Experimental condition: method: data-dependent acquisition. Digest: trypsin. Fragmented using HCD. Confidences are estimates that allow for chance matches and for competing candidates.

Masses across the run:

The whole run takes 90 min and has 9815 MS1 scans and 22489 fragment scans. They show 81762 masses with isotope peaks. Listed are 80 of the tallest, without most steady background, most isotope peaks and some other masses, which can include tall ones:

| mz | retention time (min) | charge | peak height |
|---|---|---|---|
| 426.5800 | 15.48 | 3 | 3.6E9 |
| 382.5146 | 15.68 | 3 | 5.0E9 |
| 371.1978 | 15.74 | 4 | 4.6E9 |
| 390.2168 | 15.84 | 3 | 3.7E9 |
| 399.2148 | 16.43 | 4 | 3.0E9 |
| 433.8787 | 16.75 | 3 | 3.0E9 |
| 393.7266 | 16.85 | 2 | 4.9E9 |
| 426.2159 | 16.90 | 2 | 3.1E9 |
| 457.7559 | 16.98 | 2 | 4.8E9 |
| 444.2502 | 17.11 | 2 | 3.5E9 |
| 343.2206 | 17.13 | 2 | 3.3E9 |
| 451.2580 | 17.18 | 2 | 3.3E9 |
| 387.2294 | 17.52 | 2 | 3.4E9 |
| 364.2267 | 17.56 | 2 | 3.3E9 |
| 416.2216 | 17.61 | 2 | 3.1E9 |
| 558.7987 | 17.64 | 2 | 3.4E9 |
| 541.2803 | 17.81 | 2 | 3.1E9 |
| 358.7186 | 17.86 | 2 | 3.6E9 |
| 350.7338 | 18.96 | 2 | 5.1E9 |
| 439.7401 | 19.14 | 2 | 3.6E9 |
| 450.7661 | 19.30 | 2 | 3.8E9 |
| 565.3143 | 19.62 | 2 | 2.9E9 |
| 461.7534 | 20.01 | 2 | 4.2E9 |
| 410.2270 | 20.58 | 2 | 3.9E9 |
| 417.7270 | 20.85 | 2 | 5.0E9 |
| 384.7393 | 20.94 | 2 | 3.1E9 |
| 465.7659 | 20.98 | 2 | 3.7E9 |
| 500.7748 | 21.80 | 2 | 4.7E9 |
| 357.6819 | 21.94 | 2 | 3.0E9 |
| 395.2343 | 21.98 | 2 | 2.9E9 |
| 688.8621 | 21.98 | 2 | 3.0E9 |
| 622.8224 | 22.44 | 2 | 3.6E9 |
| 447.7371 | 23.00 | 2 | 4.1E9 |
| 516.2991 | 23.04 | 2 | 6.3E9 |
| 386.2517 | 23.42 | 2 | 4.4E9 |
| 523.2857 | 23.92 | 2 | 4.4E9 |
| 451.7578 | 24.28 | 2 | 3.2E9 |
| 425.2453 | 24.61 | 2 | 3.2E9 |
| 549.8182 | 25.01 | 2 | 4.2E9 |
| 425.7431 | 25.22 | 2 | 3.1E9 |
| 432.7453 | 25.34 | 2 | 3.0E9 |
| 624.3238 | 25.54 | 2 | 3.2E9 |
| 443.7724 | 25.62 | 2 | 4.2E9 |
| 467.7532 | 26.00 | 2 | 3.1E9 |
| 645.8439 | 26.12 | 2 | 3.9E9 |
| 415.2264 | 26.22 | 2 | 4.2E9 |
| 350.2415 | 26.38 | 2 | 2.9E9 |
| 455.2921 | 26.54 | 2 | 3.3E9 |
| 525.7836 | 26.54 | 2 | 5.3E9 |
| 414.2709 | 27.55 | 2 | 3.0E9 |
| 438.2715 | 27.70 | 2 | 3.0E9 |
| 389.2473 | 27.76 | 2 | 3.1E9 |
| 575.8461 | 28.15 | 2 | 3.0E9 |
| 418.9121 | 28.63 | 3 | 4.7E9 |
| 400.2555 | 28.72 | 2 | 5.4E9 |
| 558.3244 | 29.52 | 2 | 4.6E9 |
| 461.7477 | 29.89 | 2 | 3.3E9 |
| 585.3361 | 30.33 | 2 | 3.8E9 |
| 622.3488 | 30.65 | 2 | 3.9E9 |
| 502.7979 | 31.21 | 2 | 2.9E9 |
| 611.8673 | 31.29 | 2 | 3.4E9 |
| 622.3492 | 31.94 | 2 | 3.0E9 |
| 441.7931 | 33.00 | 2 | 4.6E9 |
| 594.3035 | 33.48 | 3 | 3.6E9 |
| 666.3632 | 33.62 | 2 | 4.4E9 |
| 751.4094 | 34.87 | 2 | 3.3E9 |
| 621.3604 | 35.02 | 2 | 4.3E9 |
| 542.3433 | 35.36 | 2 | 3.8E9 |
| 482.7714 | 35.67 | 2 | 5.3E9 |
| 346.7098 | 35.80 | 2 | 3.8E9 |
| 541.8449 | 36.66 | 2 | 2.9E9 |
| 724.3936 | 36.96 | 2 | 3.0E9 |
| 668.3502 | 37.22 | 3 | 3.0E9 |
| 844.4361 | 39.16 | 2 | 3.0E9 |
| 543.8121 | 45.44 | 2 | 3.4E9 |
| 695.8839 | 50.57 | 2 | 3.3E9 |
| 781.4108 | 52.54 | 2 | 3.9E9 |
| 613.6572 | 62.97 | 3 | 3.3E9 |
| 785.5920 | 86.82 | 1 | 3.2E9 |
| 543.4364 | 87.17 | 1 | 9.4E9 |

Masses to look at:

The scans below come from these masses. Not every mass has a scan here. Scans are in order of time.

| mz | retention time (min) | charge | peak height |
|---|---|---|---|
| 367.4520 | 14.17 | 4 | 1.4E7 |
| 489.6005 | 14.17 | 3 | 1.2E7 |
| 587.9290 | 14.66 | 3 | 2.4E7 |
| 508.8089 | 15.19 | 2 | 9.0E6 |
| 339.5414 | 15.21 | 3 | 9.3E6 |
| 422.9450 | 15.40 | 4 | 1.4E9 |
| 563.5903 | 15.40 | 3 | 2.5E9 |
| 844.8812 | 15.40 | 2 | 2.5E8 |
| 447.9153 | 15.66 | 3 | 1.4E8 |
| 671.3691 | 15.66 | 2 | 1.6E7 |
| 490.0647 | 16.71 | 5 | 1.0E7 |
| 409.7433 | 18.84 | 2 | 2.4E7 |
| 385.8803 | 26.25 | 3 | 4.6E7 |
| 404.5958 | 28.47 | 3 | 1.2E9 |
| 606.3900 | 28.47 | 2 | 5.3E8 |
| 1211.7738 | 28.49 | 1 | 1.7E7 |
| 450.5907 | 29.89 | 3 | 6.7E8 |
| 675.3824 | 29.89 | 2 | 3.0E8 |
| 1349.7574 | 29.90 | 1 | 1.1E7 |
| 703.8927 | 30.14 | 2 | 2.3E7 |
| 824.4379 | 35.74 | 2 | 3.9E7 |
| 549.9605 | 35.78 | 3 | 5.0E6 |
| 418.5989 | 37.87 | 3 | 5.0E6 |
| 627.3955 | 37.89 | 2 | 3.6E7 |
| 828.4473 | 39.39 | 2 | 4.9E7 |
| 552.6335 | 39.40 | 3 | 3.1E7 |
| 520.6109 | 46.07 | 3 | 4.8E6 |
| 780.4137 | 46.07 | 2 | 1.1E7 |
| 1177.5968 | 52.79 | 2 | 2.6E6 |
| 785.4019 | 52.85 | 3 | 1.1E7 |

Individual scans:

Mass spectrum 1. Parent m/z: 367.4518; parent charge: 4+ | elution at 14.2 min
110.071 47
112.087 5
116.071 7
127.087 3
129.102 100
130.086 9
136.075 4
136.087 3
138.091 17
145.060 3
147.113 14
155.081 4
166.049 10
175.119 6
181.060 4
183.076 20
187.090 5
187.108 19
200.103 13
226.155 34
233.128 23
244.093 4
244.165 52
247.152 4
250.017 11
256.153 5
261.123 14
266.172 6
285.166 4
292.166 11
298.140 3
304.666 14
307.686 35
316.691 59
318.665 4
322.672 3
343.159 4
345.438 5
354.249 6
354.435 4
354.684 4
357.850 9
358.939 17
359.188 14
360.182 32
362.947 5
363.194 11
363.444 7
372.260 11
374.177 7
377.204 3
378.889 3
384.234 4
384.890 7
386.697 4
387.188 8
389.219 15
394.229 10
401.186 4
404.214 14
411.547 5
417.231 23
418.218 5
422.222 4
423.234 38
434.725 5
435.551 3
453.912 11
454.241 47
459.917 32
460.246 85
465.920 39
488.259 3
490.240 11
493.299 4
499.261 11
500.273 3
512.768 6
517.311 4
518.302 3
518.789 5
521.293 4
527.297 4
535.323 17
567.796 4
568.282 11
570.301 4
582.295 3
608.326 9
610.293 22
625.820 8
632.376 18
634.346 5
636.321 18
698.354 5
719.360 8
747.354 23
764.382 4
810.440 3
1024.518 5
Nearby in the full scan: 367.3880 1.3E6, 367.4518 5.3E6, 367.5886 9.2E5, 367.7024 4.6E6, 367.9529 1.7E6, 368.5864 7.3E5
Leading candidate: AQDVQRHPYKPK - 99%
Peak annotations:
- y1-H2O, 129.10
- y5(2+), 316.69
- y2, 244.17
- imm H, 110.07
- y11(3+), 465.92
- y10(3+), 423.23
- y2-H2O, 226.16
- b2-NH3, 183.08
- y5, 632.38
- y4, 535.32
- int. PYK, 389.22
- y1, 147.11
- b2, 200.10
- int. DVQR, 499.26
- y3, 372.26
- precursor-NH3(4+), 363.19
- y1-NH3, 130.09
- y9(3+), 384.89
- precursor-NH3(4+)+i, 363.44
- y3-H2O, 354.25
- y10(2+), 634.35
- b6, 698.35
- y8-NH3(2+), 518.79
- imm R-NH3, 112.09
- precursor-H2O(4+), 362.95
- y8(2+), 527.30
- imm Y, 136.08
- int. VQRH, 521.29
- y4-H2O, 517.31
- int. QDV, 343.16
- int. QRH, 422.22
- int. VQR, 384.23
- y4-NH3, 518.30

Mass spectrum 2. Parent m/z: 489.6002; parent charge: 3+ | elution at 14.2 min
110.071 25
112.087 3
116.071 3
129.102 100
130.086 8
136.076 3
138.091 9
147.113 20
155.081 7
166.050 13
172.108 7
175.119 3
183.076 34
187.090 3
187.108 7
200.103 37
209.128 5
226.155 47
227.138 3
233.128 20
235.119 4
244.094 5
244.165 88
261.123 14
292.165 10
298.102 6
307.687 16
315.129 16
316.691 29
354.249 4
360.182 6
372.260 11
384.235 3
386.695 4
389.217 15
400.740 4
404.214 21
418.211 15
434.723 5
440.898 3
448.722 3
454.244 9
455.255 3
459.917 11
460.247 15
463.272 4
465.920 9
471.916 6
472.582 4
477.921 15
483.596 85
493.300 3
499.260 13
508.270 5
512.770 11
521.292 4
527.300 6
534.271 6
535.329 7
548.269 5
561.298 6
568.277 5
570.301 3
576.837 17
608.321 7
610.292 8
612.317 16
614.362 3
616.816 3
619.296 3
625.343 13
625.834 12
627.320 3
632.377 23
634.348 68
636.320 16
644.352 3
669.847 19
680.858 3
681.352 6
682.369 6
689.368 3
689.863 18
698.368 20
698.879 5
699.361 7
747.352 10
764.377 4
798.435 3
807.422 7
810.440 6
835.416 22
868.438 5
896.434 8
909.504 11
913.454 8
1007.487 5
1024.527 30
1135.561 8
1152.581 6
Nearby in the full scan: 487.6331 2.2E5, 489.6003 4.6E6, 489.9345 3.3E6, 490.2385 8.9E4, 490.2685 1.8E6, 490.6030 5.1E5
Same neutral mass as scan 1, at another charge and at about the same time. Shared peaks include scan 1's y1, y2, y3, y5, y5(2+), y8(2+), y10(2+) and y11(3+).
Leading candidate: AQDVQRHPYKPK - 99%
Peak annotations:
- y1-H2O, 129.10
- y2, 244.17
- precursor-H2O(3+), 483.60
- y10(2+), 634.35
- y2-H2O, 226.16
- b2, 200.10
- b2-NH3, 183.08
- y5(2+), 316.69
- imm H, 110.07
- y5, 632.38
- b7, 835.42
- y1, 147.11
- int. PY-CO, 233.13
- y11-NH3(2+), 689.86
- y9(2+), 576.84
- b3, 315.13
- b10(2+), 612.32
- b7(2+), 418.21
- int. PYK, 389.22
- int. PY, 261.12
- int. DVQR, 499.26
- y10-H2O(2+), 625.34
- y10-NH3(2+), 625.83
- y3, 372.26
- int. YK, 292.17
- y11(3+), 465.92
- y1-NH3, 130.09
- a7, 807.42
- a2, 172.11
- y8(2+), 527.30
- b3-NH3, 298.10
- b9(2+), 548.27
- int. QD, 244.09
- int. VQRH, 521.29
- y3-H2O, 354.25
- y7(2+), 463.27
- int. HP, 235.12
- imm Y, 136.08
- int. VQR, 384.24
- y2-NH3, 227.14
- imm R-NH3, 112.09
- y11-H2O(2+), 689.37

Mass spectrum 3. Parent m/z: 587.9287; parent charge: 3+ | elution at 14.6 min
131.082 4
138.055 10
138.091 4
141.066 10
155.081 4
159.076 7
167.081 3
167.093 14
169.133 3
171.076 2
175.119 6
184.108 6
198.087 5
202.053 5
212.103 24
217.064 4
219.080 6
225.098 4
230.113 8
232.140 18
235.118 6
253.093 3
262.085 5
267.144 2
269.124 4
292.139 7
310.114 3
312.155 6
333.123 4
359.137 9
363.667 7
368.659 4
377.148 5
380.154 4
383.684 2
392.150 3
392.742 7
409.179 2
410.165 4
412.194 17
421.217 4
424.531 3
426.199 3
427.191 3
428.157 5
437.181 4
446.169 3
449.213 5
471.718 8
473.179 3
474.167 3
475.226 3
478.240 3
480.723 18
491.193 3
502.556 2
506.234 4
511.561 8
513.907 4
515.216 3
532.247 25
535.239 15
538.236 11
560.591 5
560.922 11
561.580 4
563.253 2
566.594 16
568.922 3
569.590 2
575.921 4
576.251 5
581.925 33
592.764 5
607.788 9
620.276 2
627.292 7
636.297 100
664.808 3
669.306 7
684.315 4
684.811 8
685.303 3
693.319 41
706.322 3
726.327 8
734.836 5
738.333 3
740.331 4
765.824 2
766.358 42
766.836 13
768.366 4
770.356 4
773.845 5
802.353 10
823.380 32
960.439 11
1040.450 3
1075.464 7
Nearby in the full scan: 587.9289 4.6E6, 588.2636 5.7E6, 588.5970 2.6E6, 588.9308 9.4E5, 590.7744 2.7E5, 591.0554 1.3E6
Leading candidate: GTAM(ox)NPVDHPH(cam)GGGEGR - 65%; alternatively GTAM(ox)NPVDH(cam)PHGGGEGR - 5%; alternatively something else - 30%
The fragments leave the site open.
Peak annotations, assuming the first:
- y12(2+), 636.30
- y13(2+), 693.32
- precursor-H2O(3+), 581.93
- y8, 823.38
- y6, 532.25
- b3-H2O, 212.10
- y9(2+), 480.72
- y2, 232.14
- y8(2+), 412.19
- precursor-CH4SO(3+), 566.59
- y15(3+), 535.24
- y14(2+), 766.84
- y10(2+), 538.24
- y9, 960.44
- b2-H2O, 141.07
- b4-H2O, 359.14
- y7, 726.33
- y9-H2O(2+), 471.72
- y14(3+), 511.56
- b3, 230.11
- y13-NH3(2+), 684.81
- y10, 1075.46
- b7-H2O, 669.31
- int. PH(cam), 292.14
- y7(2+), 363.67
- y12-H2O(2+), 627.29
- b2, 159.08
- int. PVD, 312.16
- int. HP, 235.12
- int. AM(ox), 219.08
- y1, 175.12
- int. M(ox)N, 262.09
- b4, 377.15
- int. PVDH, 449.21
- y14-CH4SO(2+), 734.84
- int. AM(ox)N, 333.12
- int. DH-CO, 225.10
- y13-H2O(2+), 684.32
- a2, 131.08
- y5, 475.23
- b5-H2O, 473.18
- y6-NH3, 515.22
- y16(3+), 568.92
- int. DH, 253.09
- int. NPVD, 426.20
- b5-NH3, 474.17
- b5, 491.19
- b5-CH4SO, 427.19
- b15(2+), 765.82

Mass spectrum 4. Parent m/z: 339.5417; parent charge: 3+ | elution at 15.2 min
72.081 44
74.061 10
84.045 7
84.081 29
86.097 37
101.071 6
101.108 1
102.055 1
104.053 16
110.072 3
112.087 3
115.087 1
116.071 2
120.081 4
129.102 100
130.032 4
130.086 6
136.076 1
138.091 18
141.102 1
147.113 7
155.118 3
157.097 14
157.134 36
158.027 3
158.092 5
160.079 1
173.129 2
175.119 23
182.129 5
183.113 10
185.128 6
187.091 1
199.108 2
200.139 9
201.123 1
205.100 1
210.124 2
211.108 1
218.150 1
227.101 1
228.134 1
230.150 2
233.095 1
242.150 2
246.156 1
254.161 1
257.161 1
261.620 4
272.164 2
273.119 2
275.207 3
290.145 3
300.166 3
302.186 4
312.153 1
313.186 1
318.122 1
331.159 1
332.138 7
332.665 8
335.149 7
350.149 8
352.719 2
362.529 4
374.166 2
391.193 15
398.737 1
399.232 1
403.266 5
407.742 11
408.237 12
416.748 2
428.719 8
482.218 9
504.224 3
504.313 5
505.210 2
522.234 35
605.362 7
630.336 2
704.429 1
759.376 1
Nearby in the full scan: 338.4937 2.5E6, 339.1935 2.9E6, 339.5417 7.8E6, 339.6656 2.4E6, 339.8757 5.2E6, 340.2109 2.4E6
Leading candidate: AIQVTTGAKK - 99%
Peak annotations:
- y1-H2O, 129.10
- imm V, 72.08
- imm L/I, 86.10
- a2, 157.13
- imm K-NH3, 84.08
- y8-NH3(2+), 408.24
- y8-H2O(2+), 407.74
- y1(2+), 74.06
- y1, 147.11
- y6, 605.36
- imm Q-NH3, 84.05
- b2, 185.13
- y1-NH3, 130.09
- imm Q, 101.07
- y4, 403.27
- y5, 504.31
- y2, 275.21
- y8(2+), 416.75
- y7(2+), 352.72
- y7, 704.43
- b3, 313.19
- imm K, 101.11
- int. TTGA, 331.16
- int. GAK, 257.16

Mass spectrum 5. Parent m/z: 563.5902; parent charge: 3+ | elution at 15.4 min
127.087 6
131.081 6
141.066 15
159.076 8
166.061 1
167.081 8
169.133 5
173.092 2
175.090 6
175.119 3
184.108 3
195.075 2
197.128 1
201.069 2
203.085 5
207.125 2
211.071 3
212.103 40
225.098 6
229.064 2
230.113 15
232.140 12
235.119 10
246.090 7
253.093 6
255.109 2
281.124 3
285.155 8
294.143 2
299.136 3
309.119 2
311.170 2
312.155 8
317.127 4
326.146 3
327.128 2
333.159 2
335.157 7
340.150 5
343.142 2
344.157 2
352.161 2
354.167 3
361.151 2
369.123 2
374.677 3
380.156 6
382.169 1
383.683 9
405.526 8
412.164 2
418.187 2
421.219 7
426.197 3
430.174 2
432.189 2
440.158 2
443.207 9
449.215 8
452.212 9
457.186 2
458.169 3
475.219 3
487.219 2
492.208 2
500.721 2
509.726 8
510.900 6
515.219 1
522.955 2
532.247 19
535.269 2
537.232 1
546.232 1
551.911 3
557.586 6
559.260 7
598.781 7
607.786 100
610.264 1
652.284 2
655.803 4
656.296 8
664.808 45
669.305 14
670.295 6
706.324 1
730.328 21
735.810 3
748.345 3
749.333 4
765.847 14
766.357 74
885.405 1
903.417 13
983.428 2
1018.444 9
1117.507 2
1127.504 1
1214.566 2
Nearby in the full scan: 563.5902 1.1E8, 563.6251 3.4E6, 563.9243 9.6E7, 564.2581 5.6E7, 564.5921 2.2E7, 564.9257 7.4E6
Leading candidate: GTAMNPVDHPHGGGEGR - 99%
Peak annotations:
- y12(2+), 607.79
- y8, 766.36
- y13(2+), 664.81
- b3-H2O, 212.10
- y14(2+), 730.33
- y6, 532.25
- b2-H2O, 141.07
- b3, 230.11
- y7, 669.31
- y15(2+), 765.85
- y9, 903.42
- y2, 232.14
- int. HP, 235.12
- y9(2+), 452.21
- y10, 1018.44
- y8(2+), 383.68
- y9-H2O(2+), 443.21
- int. PVD, 312.16
- int. PVDH, 449.22
- y10(2+), 509.73
- y13-NH3(2+), 656.30
- b2, 159.08
- int. MN, 246.09
- y11(2+), 559.26
- y12-H2O(2+), 598.78
- y7(2+), 335.16
- int. AM-CO, 175.09
- precursor-H2O(3+), 557.59
- a2, 131.08
- int. DH-CO, 225.10
- y15(3+), 510.90
- int. DH, 253.09
- int. AM, 203.09
- int. PV-CO, 169.13
- int. AMN, 317.13
- y8-NH3, 749.33
- y13-H2O(2+), 655.80
- int. NPVD, 426.20
- y8-H2O(2+), 374.68
- y1, 175.12
- b5-NH3, 458.17
- y8-H2O, 748.35
- b5-H2O, 457.19
- int. NPV, 311.17
- b4, 361.15
- y14(3+), 487.22
- int. VDH, 352.16
- y12, 1214.57
- b4-H2O, 343.14
- y11, 1117.51
- y10-H2O(2+), 500.72
- y3-NH3, 344.16
- a4, 333.16
- y7-NH3, 652.28
- int. TA, 173.09
- int. HP-CO, 207.13
- int. PV, 197.13
- y9-H2O, 885.41
- y6-NH3, 515.22

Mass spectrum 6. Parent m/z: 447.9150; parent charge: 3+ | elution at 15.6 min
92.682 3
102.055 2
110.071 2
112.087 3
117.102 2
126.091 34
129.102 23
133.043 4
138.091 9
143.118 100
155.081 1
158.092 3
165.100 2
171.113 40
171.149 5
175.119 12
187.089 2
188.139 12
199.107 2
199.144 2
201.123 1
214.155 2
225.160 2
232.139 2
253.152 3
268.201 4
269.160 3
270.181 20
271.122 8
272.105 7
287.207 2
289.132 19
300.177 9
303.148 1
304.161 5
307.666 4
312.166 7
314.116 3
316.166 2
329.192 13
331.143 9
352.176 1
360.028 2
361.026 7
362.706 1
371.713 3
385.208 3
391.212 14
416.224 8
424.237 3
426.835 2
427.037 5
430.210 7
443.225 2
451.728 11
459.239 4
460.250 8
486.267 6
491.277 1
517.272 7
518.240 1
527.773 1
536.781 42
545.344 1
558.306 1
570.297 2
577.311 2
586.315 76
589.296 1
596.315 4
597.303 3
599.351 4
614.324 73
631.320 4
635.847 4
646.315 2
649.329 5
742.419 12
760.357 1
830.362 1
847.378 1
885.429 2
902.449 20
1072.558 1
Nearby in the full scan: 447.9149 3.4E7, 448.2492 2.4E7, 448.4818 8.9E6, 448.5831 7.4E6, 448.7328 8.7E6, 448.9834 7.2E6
Leading candidate: AVVK(ac)C(cam)KPTSPGR - 99%
Peak annotations:
- a2, 143.12
- y10(2+), 586.32
- y6, 614.32
- y9(2+), 536.78
- b2, 171.11
- imm K(ac)-NH3, 126.09
- y8, 902.45
- b3, 270.18
- int. C(cam)K, 289.13
- y10(3+), 391.21
- y3, 329.19
- y7, 742.42
- y1, 175.12
- y8(2+), 451.73
- int. K(ac)C(cam), 331.14
- y4, 416.22
- y3-NH3, 312.17
- int. VK(ac)C(cam), 430.21
- y5, 517.27
- int. VV-CO, 171.15
- y6(2+), 307.67
- y11(2+), 635.85
- y6-H2O, 596.32
- imm C(cam), 133.04
- int. K(ac)C(cam)K, 459.24
- y7(2+), 371.71
- y6-NH3, 597.30
- y1-NH3, 158.09
- imm R-NH3, 112.09
- y11(3+), 424.24
- int. PT, 199.11
- y8-NH3, 885.43
- y10-H2O(2+), 577.31
- int. VV, 199.14
- y3(2+), 165.10
- y2, 232.14
- y9-H2O(2+), 527.77
- int. PG, 155.08
- y7-H2O(2+), 362.71
- y9, 1072.56
- int. K(ac)C(cam)-CO, 303.15
- int. VK(ac)C(cam)K, 558.31

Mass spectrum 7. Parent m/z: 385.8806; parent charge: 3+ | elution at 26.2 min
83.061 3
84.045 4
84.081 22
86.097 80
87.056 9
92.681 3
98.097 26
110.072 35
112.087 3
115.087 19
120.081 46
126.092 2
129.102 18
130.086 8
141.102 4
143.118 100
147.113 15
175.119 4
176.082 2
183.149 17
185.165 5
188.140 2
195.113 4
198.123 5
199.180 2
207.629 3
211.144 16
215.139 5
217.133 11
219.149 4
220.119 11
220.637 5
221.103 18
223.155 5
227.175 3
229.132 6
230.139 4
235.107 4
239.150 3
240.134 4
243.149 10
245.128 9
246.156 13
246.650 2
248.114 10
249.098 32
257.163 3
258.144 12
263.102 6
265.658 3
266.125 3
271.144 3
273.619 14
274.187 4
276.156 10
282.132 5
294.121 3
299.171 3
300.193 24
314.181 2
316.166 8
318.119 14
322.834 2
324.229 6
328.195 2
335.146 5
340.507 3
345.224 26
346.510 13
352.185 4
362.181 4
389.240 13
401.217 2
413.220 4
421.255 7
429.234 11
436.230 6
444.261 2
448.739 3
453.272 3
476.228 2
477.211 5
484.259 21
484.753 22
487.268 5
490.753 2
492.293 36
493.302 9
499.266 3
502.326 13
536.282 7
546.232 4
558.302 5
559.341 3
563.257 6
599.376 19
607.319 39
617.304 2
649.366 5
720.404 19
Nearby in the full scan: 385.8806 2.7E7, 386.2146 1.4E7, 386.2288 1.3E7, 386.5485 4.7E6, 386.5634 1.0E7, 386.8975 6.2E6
Leading candidate: (cam)-LQHIDFVRA - 70%; alternatively something else - 30%
Peak annotations:
- a1, 143.12
- imm L/I, 86.10
- imm F, 120.08
- y5, 607.32
- y4, 492.29
- imm H, 110.07
- y3, 345.22
- y8-NH3(2+), 484.75
- y8-H2O(2+), 484.26
- y6, 720.40
- y2, 246.16
- y7(2+), 429.23
- int. DF, 263.10
- b3, 436.23
- y2-NH3, 229.13
- int. DF-CO, 235.11
- imm Q-NH3, 84.05
- imm R-NH3, 112.09
- b2, 299.17
- int. QH, 266.13
- y4(2+), 246.65
- y3-NH3, 328.20

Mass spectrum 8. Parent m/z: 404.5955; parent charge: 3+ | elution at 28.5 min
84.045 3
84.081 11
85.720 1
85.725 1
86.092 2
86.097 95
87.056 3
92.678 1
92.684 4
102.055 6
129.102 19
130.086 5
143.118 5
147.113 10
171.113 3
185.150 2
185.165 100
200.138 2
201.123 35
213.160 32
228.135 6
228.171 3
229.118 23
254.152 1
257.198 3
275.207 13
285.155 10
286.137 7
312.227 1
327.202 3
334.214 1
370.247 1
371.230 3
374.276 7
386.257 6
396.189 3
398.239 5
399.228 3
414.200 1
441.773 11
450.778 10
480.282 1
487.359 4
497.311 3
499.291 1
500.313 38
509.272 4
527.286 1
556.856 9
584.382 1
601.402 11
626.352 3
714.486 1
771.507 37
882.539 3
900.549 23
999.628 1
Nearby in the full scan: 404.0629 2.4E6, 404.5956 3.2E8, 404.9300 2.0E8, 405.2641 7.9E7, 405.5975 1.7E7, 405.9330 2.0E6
Leading candidate: VIVEGINLVKK - 99%
Peak annotations:
- a2, 185.17
- imm L/I, 86.10
- y9(2+), 500.31
- y7, 771.51
- int. VE-CO, 201.12
- b2, 213.16
- y8, 900.55
- int. VE, 229.12
- y1-H2O, 129.10
- y2, 275.21
- y8-H2O(2+), 441.77
- imm K-NH3, 84.08
- y5, 601.40
- y8(2+), 450.78
- y1, 147.11
- int. GIN, 285.16
- y10(2+), 556.86
- y3, 374.28
- int. VEG, 286.14
- int. IN, 228.14
- y7(2+), 386.26
- imm E, 102.06
- int. GINL, 398.24
- int. GI-CO, 143.12
- y1-NH3, 130.09
- y4, 487.36
- y2-H2O, 257.20
- imm N, 87.06
- int. GI, 171.11
- int. VK, 228.17
- imm E-H2O, 84.05
- int. NLV, 327.20
- y8-H2O, 882.54
- int. IN-CO, 200.14
- int. EGIN, 414.20
- y6, 714.49
- b5-H2O, 480.28
- b3, 312.23

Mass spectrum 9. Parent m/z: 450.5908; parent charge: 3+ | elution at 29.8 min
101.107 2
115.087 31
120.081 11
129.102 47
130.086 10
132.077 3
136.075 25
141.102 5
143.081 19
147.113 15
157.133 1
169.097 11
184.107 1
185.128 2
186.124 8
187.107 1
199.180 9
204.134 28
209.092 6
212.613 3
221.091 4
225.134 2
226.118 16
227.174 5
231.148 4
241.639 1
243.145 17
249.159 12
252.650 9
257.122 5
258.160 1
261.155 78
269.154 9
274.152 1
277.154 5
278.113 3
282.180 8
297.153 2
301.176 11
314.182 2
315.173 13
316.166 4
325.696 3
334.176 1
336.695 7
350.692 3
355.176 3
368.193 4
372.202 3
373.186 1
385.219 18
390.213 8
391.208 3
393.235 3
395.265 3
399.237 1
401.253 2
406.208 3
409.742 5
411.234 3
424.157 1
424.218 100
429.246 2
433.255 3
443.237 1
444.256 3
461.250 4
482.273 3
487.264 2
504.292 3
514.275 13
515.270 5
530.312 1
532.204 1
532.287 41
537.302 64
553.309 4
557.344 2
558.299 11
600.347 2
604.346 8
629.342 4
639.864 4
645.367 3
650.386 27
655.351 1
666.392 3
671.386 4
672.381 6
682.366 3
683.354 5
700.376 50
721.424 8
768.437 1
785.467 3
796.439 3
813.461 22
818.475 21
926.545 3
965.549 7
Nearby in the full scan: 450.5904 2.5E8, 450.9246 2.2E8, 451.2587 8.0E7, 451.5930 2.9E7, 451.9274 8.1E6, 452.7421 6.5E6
Leading candidate: AANKFPAIIYGGK - 99%
Peak annotations:
- y4, 424.22
- y3, 261.16
- y5, 537.30
- b7, 700.38
- y1-H2O, 129.10
- b5, 532.29
- a2, 115.09
- y2, 204.13
- y6, 650.39
- imm Y, 136.08
- b8, 813.46
- y8, 818.48
- b2, 143.08
- b4, 385.22
- y3-H2O, 243.15
- y1, 147.11
- b6(2+), 315.17
- b5-H2O, 514.28
- int. IY-CO, 249.16
- imm F, 120.08
- int. PA, 169.10
- y1-NH3, 130.09
- y5(2+), 269.15
- int. II-CO, 199.18
- y7, 721.42
- y11(2+), 604.35
- int. NKF, 390.21
- int. PAI, 282.18
- y2-H2O, 186.12
- y9, 965.55
- a7, 672.38
- int. IY, 277.15
- int. II, 227.17
- int. PA-CO, 141.10
- y8(2+), 409.74
- b7-NH3, 683.35
- b3, 257.12
- y12(2+), 639.86
- b4-NH3, 368.19
- int. ANKF, 461.25
- int. FPA, 316.17
- b6, 629.34
- int. YG, 221.09
- b7(2+), 350.69
- y4(2+), 212.61
- a8, 785.47
- y4-H2O, 406.21
- int. YGG, 278.11
- b8-NH3, 796.44
- b9, 926.55
- a5, 504.29
- b7-H2O, 682.37
- int. PAII, 395.27
- y6(2+), 325.70
- int. NKFP, 487.26
- int. AI, 185.13
- int. ANK, 314.18
- int. FPAI, 429.25
- imm K, 101.11
- b4-H2O(2+), 184.11
- y2-NH3, 187.11
- int. AI-CO, 157.13
- int. IYG, 334.18

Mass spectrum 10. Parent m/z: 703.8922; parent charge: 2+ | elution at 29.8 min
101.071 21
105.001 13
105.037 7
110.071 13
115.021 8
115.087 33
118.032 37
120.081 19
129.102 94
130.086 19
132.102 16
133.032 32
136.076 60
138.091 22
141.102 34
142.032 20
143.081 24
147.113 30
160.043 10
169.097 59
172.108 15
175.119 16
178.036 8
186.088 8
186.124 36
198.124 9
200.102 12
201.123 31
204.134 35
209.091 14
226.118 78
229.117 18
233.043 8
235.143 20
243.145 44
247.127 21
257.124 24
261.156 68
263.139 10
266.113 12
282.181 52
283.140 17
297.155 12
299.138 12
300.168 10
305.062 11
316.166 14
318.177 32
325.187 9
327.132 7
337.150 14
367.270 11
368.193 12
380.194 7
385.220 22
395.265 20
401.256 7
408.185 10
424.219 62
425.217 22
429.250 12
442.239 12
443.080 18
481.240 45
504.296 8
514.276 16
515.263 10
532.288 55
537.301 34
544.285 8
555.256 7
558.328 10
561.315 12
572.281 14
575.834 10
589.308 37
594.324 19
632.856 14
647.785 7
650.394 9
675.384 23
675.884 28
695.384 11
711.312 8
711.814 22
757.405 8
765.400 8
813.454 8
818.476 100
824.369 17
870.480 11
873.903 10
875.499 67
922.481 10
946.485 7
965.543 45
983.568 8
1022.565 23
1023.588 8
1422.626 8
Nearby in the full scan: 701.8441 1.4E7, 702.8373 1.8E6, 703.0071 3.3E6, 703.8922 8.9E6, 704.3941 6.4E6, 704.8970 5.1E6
Leading candidate: AANK(cam)FPAIIYGGK - 40%; alternatively something else - 60%
Peak annotations:
- y8, 818.48
- y1-H2O, 129.10
- y3, 261.16
- y4, 424.22
- imm Y, 136.08
- int. PAI, 282.18
- y9, 965.54
- y3-H2O, 243.15
- b5, 589.31
- y2-H2O, 186.12
- y2, 204.13
- y5, 537.30
- a2, 115.09
- y1, 147.11
- b3, 257.12
- b2, 143.08
- b4-NH3, 425.22
- int. PAII, 395.27
- y1-NH3, 130.09
- imm F, 120.08
- b5-NH3, 572.28
- y11(2+), 632.86
- int. FPA, 316.17
- int. FPAI, 429.25
- b4, 442.24
- a5, 561.32
- b8, 870.48
- precursor-NH3(2+), 695.38
- y10(2+), 575.83
- int. PAIIY, 558.33
- b7, 757.41
- int. NK(cam)FP, 544.29
- b9, 983.57

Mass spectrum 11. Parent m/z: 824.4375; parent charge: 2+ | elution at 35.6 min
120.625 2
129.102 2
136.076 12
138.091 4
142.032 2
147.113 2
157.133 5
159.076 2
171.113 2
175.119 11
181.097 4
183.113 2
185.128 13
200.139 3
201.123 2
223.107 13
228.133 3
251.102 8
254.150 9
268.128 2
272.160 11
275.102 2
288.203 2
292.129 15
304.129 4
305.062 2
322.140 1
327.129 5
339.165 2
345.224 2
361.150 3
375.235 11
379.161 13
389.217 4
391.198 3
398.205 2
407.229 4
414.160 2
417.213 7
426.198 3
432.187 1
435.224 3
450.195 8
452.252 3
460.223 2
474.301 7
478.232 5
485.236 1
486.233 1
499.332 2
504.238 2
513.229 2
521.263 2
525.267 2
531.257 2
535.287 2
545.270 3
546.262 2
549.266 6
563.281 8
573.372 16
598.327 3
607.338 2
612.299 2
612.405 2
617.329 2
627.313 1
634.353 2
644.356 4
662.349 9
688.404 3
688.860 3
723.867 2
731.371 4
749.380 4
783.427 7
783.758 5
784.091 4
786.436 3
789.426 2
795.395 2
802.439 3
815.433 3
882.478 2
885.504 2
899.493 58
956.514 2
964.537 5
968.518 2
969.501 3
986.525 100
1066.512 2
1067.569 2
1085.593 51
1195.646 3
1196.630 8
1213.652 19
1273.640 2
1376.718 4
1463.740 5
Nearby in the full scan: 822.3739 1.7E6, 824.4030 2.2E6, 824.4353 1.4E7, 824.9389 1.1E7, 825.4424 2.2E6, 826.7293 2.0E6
Leading candidate: IASYQVSPNDVVSIR - 99%
Peak annotations:
- y9, 986.53
- y8, 899.49
- y10, 1085.59
- y11, 1213.65
- y5, 573.37
- int. YQ, 292.13
- b2, 185.13
- int. SY-CO, 223.11
- int. SYQ, 379.16
- imm Y, 136.08
- y1, 175.12
- b3, 272.16
- y3, 375.24
- b3-H2O, 254.15
- b6, 662.35
- y11-NH3, 1196.63
- b5, 563.28
- int. SY, 251.10
- int. ASYQ, 450.20
- y4, 474.30
- b4-H2O, 417.21
- a2, 157.13
- y13, 1463.74
- int. SYQV, 478.23
- int. PND, 327.13
- int. ASY-H2O, 304.13
- b7-H2O, 731.37
- a4, 407.23
- y12, 1376.72
- b7, 749.38
- precursor-H2O(2+), 815.43
- b5-H2O, 545.27
- int. SYQ-H2O, 361.15
- y11-H2O(2+), 598.33
- int. PNDV, 426.20
- b4, 435.22
- int. YQV, 391.20
- int. QV, 228.13
- y11-H2O, 1195.65
- int. QV-CO, 200.14
- y6, 688.40
- y7, 802.44
- y9-NH3, 969.50
- y12(2+), 688.86
- int. SPND, 414.16
- int. SI, 201.12
- y9-H2O, 968.52
- a6, 634.35
- y2, 288.20
- int. PNDVVS, 612.30
- a5, 535.29
- int. PNDVV, 525.27
- int. VSPN, 398.21
- b12, 1273.64
- int. AS, 159.08
- y13-NH3(2+), 723.87
- int. SI-H2O, 183.11
- int. ASY, 322.14

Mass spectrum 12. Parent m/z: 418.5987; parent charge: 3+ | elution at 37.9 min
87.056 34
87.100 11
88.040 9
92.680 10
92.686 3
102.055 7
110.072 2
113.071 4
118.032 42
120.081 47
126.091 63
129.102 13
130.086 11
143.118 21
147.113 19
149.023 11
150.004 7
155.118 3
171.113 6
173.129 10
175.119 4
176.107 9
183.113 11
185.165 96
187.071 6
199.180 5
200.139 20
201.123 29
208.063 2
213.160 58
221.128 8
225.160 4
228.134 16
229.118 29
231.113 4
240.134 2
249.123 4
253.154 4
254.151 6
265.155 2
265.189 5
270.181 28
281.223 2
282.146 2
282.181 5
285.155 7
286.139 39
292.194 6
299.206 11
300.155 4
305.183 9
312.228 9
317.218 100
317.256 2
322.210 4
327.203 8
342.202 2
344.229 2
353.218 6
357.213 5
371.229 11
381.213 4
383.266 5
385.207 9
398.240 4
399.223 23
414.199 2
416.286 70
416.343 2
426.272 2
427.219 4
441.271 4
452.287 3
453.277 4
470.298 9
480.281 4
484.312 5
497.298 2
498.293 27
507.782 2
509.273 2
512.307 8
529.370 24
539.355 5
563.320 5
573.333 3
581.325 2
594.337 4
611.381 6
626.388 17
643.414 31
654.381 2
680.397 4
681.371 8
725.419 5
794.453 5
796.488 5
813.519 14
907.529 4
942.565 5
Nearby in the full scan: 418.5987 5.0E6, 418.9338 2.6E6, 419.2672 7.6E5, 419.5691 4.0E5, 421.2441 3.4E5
Compared with scan 8, this peptide measures about 42.01 Da heavier. Recurring here: scan 8's b2, b3 and y1. Moved by the same mass: scan 8's y2 to 317.22, y3 to 416.29, y4 to 529.37, y5 to 643.41, y7 to 813.52.
Leading candidate: VIVEGINLVK(ac)K - 90%
Peak annotations:
- y2, 317.22
- a2, 185.17
- y3, 416.29
- imm K(ac)-NH3, 126.09
- b2, 213.16
- int. VEG, 286.14
- imm N, 87.06
- y5, 643.41
- int. VE, 229.12
- int. VE-CO, 201.12
- int. VK(ac), 270.18
- b5, 498.29
- y4, 529.37
- int. IVEG, 399.22
- imm K(ac), 143.12
- int. IN-CO, 200.14
- y1, 147.11
- y5-NH3, 626.39
- int. IN, 228.13
- y7, 813.52
- y1-H2O, 129.10
- y1-NH3, 130.09
- y2-H2O, 299.21
- a5, 470.30
- b3, 312.23
- int. NLV, 327.20
- int. GIN, 285.16
- imm E, 102.06
- b6, 611.38
- int. EG, 187.07
- int. GI, 171.11
- y8, 942.57
- int. LVK(ac), 383.27
- b7, 725.42
- y7-NH3, 796.49
- y4(2+), 265.19
- y5(2+), 322.21
- b5-H2O, 480.28
- b4, 441.27
- int. EGI, 300.16
- int. GINL, 398.24
- int. IVE, 342.20
- int. EGI-H2O, 282.15
- int. EGIN, 414.20

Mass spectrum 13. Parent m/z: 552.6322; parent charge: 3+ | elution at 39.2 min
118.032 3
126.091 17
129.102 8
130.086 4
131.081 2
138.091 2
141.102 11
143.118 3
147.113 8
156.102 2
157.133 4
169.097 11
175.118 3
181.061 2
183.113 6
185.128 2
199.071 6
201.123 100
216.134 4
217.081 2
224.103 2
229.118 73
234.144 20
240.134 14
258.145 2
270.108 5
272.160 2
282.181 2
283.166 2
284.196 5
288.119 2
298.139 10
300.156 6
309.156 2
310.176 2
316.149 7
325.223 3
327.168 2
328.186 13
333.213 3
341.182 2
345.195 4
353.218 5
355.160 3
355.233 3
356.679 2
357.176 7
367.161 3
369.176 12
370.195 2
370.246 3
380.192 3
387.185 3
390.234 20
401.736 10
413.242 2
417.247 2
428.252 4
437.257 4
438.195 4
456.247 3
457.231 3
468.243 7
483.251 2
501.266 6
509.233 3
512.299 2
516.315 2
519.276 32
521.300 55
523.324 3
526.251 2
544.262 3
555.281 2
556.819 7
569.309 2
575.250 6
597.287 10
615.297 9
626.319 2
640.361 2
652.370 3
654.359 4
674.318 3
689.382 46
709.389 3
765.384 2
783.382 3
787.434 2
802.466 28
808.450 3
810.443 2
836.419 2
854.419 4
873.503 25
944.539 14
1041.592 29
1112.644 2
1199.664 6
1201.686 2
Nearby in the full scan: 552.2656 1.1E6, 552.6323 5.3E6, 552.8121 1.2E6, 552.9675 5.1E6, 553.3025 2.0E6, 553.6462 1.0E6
Leading candidate: DLVESAPAALK(ac)EGVSK - 90%
Peak annotations:
- a2, 201.12
- b2, 229.12
- y10(2+), 521.30
- y6, 689.38
- y5, 519.28
- y10, 1041.59
- y7, 802.47
- y8, 873.50
- y2, 234.14
- y4, 390.23
- imm K(ac)-NH3, 126.09
- y9, 944.54
- int. APA, 240.13
- b3, 328.19
- int. AP-CO, 141.10
- int. AP, 169.10
- y7(2+), 401.74
- b6-H2O, 597.29
- int. VES-H2O, 298.14
- b6, 615.30
- y1-H2O, 129.10
- y1, 147.11
- int. K(ac)EG, 357.18
- y11(2+), 556.82
- int. VES, 316.15
- int. ES-H2O, 199.07
- y5-H2O, 501.27
- int. K(ac)E, 300.16
- y12, 1199.66
- int. ESA-H2O, 270.11
- int. LK(ac), 284.20
- int. PAAL, 353.22
- y2-H2O, 216.13
- y1-NH3, 130.09
- int. AL-CO, 157.13
- y8-H2O(2+), 428.25
- y6(2+), 345.20
- y8(2+), 437.26
- b9, 854.42
- b4, 457.23
- int. PAALK(ac), 523.32
- imm K(ac), 143.12
- int. K(ac)EGV, 456.25
- b8, 783.38
- b5, 544.26
- int. PAALK(ac)E, 652.37
- int. ALK(ac), 355.23
- y3, 333.21
- int. VESA, 387.19
- b5-H2O, 526.25
- b9-H2O, 836.42
- int. ES, 217.08
- b11(2+), 569.31
- int. LK(ac)E, 413.24
- y10-H2O(2+), 512.30
- int. SAPA, 327.17
- b8-H2O, 765.38
- b3-H2O, 310.18
- int. AL, 185.13
- int. K(ac)E-CO, 272.16
- int. ESA, 288.12

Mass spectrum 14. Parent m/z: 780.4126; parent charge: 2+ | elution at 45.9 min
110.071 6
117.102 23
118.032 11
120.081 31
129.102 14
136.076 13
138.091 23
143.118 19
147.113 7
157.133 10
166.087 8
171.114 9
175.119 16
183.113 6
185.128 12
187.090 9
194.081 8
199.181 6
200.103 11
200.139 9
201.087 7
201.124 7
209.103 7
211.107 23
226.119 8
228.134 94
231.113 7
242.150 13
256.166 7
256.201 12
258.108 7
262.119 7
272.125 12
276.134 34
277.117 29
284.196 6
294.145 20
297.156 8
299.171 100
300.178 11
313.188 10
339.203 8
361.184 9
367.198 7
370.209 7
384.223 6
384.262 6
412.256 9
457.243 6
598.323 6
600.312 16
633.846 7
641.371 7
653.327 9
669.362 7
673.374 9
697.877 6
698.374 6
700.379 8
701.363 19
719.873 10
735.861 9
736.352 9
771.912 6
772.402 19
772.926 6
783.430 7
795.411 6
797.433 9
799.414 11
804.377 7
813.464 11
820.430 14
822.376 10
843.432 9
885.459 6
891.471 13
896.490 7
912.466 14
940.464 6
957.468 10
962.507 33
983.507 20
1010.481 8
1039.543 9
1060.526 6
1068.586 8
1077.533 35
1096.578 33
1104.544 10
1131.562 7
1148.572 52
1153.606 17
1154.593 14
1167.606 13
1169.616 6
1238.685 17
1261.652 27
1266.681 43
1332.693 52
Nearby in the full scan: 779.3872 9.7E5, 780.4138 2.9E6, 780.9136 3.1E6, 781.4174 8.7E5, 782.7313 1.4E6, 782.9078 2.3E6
Leading candidate: VQALADAAREAGLQF - 99%
Peak annotations:
- b3, 299.17
- b2, 228.13
- y11, 1148.57
- y13, 1332.69
- b13, 1266.68
- y10, 1077.53
- y2-H2O, 276.13
- b11, 1096.58
- y9, 962.51
- imm F, 120.08
- y2-NH3, 277.12
- y12, 1261.65
- b2-NH3, 211.11
- y2, 294.15
- int. GL-CO, 143.12
- a13, 1238.69
- b12, 1153.61
- y7, 820.43
- y8, 891.47
- int. LQ, 242.15
- int. AL, 185.13
- int. QA, 200.10
- int. QAL, 313.19
- int. AL-CO, 157.13
- a2, 200.14
- int. GL, 171.11
- b4, 412.26
- y1, 166.09
- a11, 1068.59
- b13(2+), 633.85
- b9, 896.49
- int. AGLQ, 370.21
- b7, 669.36
- int. ADA, 258.11
- int. EA, 201.09
- int. ALA, 256.17
- a4, 384.26
- b14(2+)+i, 698.37
- b6, 598.32
- int. QALA, 384.22
- b14(2+), 697.88

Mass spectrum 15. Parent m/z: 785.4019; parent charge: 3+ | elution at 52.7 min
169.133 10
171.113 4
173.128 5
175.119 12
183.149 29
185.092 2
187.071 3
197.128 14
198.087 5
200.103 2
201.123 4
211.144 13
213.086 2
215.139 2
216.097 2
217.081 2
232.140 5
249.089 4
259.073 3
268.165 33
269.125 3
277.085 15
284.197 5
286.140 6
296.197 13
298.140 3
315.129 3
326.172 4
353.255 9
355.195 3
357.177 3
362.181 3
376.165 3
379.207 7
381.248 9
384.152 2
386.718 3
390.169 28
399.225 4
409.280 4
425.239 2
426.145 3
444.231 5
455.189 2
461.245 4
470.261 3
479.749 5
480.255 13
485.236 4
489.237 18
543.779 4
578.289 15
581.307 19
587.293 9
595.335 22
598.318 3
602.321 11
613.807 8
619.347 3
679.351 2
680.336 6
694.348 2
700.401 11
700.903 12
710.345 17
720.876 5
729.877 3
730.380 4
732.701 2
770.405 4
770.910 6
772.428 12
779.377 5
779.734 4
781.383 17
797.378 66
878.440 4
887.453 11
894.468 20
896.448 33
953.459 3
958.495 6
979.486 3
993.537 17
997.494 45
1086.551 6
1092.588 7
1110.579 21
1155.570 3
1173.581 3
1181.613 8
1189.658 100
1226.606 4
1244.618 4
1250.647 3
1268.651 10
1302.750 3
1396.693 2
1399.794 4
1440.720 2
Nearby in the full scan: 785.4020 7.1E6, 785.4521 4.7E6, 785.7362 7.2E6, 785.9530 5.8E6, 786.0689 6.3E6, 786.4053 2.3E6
Leading candidate: M(ox)ELVLK(ac)DAQSALTVSETTFGR - 99%
Peak annotations:
- y7, 797.38
- y9, 997.49
- y8, 896.45
- b3, 390.17
- y10, 1110.58
- y5, 581.31
- b4, 489.24
- y6, 710.35
- b2, 277.09
- b10-H2O(2+), 578.29
- int. LT-H2O, 197.13
- y4, 480.26
- y1, 175.12
- b6, 772.43
- b5, 602.32
- b7, 887.45
- y12, 1268.65
- b10(2+), 587.29
- b11-H2O(2+), 613.81
- y11, 1181.61
- y3, 379.21
- b8, 958.50
- b9, 1086.55
- b14-H2O(2+)+i, 770.91
- int. K(ac)D, 286.14
- b13-H2O(2+), 720.88
- b7(2+), 444.23
- y2, 232.14
- int. TV-CO, 173.13
- int. QS-H2O, 198.09
- b8(2+), 479.75
- int. LK(ac), 284.20
- int. LK(ac)D, 399.23
- b3-CH4SO, 326.17
- b11, 1244.62
- a4, 461.25
- b14-H2O(2+), 770.41
- a2, 249.09
- int. K(ac)DAQ, 485.24
- int. TV, 201.12
- b13(2+)+i, 730.38
- b9(2+), 543.78
- y8-H2O, 878.44
- b11-H2O, 1226.61
- int. K(ac)DA, 357.18
- int. DA, 187.07
- int. DAQ, 315.13
- b10-H2O, 1155.57
- b13(2+), 729.88
- y9-H2O, 979.49
- b2-H2O, 259.07
- b6(2+), 386.72
- b10, 1173.58
- int. LK(ac)DA, 470.26
- y12-H2O, 1250.65
- b12(2+), 679.35
- int. AQ, 200.10
- b2-CH4SO, 213.09
- int. LT, 215.14
- b4-CH4SO, 425.24
- int. SE, 217.08
- int. QS, 216.10

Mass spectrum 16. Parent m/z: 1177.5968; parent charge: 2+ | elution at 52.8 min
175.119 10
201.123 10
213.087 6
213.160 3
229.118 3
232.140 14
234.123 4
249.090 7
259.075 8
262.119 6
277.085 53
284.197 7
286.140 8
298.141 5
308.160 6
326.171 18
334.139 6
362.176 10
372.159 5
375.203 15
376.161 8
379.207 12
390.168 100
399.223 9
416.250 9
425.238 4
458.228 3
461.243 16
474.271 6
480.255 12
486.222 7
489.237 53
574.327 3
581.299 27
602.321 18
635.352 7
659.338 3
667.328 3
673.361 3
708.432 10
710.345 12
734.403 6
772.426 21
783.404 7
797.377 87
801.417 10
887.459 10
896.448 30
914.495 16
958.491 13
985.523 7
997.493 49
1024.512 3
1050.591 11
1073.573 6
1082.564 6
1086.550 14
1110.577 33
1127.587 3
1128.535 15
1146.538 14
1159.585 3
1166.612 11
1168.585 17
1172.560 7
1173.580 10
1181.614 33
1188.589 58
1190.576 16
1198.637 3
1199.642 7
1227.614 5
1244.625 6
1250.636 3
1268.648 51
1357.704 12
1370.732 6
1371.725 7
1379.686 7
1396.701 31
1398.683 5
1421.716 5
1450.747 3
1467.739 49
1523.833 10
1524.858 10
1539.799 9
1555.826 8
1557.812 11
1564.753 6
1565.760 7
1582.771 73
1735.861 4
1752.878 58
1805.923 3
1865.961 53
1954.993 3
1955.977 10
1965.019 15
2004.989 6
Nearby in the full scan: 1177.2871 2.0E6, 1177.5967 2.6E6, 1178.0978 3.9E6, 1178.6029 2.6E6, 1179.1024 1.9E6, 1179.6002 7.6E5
The same neutral mass as scan 15, at another charge and at about the same time. Recurring here: scan 15's y5, y6, y7, y8, y9, y10, y11 and y12.
Leading candidate: M(ox)ELVLK(ac)DAQSALTVSETTFGR - 99%
Peak annotations:
- b3, 390.17
- y7, 797.38
- y15, 1582.77
- y16, 1752.88
- b4, 489.24
- b2, 277.09
- y17, 1865.96
- y12, 1268.65
- y14, 1467.74
- y9, 997.49
- y10, 1110.58
- y11, 1181.61
- y13, 1396.70
- y8, 896.45
- y5, 581.30
- b6, 772.43
- b3-CH4SO, 326.17
- b5, 602.32
- precursor-H2O(2+), 1168.59
- a4, 461.24
- y18, 1965.02
- b9, 1086.55
- y2, 232.14
- b8, 958.49
- y6, 710.35
- y4, 480.26
- y3, 379.21
- b12, 1357.70
- b14, 1557.81
- a3, 362.18
- y1, 175.12
- b7, 887.46
- b6-CH4SO, 708.43
- int. TV, 201.12
- b10, 1173.58
- int. LK(ac)D, 399.22
- b14-H2O, 1539.80
- b2-H2O, 259.08
- int. K(ac)D, 286.14
- int. LK(ac), 284.20
- y13-NH3, 1379.69
- y15-H2O+i, 1565.76
- a2, 249.09
- b11, 1244.63
- y15-H2O, 1564.75
- b2-CH4SO, 213.09
- b3-H2O, 372.16
- b4-CH4SO, 425.24
- y16-NH3, 1735.86
- a5, 574.33
- y12-H2O, 1250.64
- int. LV, 213.16

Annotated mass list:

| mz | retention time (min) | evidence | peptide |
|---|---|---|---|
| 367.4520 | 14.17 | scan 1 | AQDVQRHPYKPK |
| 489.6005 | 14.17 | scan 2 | AQDVQRHPYKPK |
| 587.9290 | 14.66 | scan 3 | GTAM(ox)NPVDHPH(cam)GGGEGR (uncertain) |
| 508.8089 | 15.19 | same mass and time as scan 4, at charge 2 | AIQVTTGAKK |
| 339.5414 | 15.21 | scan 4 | AIQVTTGAKK |
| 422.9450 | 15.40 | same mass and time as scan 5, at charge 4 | GTAMNPVDHPHGGGEGR |
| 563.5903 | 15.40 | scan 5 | GTAMNPVDHPHGGGEGR |
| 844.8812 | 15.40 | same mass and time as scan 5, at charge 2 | GTAMNPVDHPHGGGEGR |
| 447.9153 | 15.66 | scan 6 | AVVK(ac)C(cam)KPTSPGR |
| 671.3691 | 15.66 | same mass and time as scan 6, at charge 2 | AVVK(ac)C(cam)KPTSPGR |
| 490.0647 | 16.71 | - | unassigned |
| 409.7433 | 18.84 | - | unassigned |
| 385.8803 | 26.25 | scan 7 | (cam)-LQHIDFVRA (uncertain) |
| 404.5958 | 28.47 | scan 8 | VIVEGINLVKK |
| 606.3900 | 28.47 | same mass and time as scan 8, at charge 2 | VIVEGINLVKK |
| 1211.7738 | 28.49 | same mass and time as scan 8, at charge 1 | VIVEGINLVKK |
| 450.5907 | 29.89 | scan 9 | AANKFPAIIYGGK |
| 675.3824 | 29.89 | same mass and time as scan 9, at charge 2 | AANKFPAIIYGGK |
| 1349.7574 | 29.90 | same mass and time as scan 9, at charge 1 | AANKFPAIIYGGK |
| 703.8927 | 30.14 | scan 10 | AANK(cam)FPAIIYGGK (only a guess) |
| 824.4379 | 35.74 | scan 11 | IASYQVSPNDVVSIR |
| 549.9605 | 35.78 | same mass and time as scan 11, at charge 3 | IASYQVSPNDVVSIR |
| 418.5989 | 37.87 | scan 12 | VIVEGINLVK(ac)K |
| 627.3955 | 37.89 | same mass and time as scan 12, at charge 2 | VIVEGINLVK(ac)K |
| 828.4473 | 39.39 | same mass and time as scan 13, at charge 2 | DLVESAPAALK(ac)EGVSK |
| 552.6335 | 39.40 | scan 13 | DLVESAPAALK(ac)EGVSK |
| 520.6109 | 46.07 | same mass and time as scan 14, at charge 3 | VQALADAAREAGLQF |
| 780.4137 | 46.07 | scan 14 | VQALADAAREAGLQF |
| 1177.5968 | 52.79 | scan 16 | M(ox)ELVLK(ac)DAQSALTVSETTFGR |
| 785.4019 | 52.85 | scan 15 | M(ox)ELVLK(ac)DAQSALTVSETTFGR |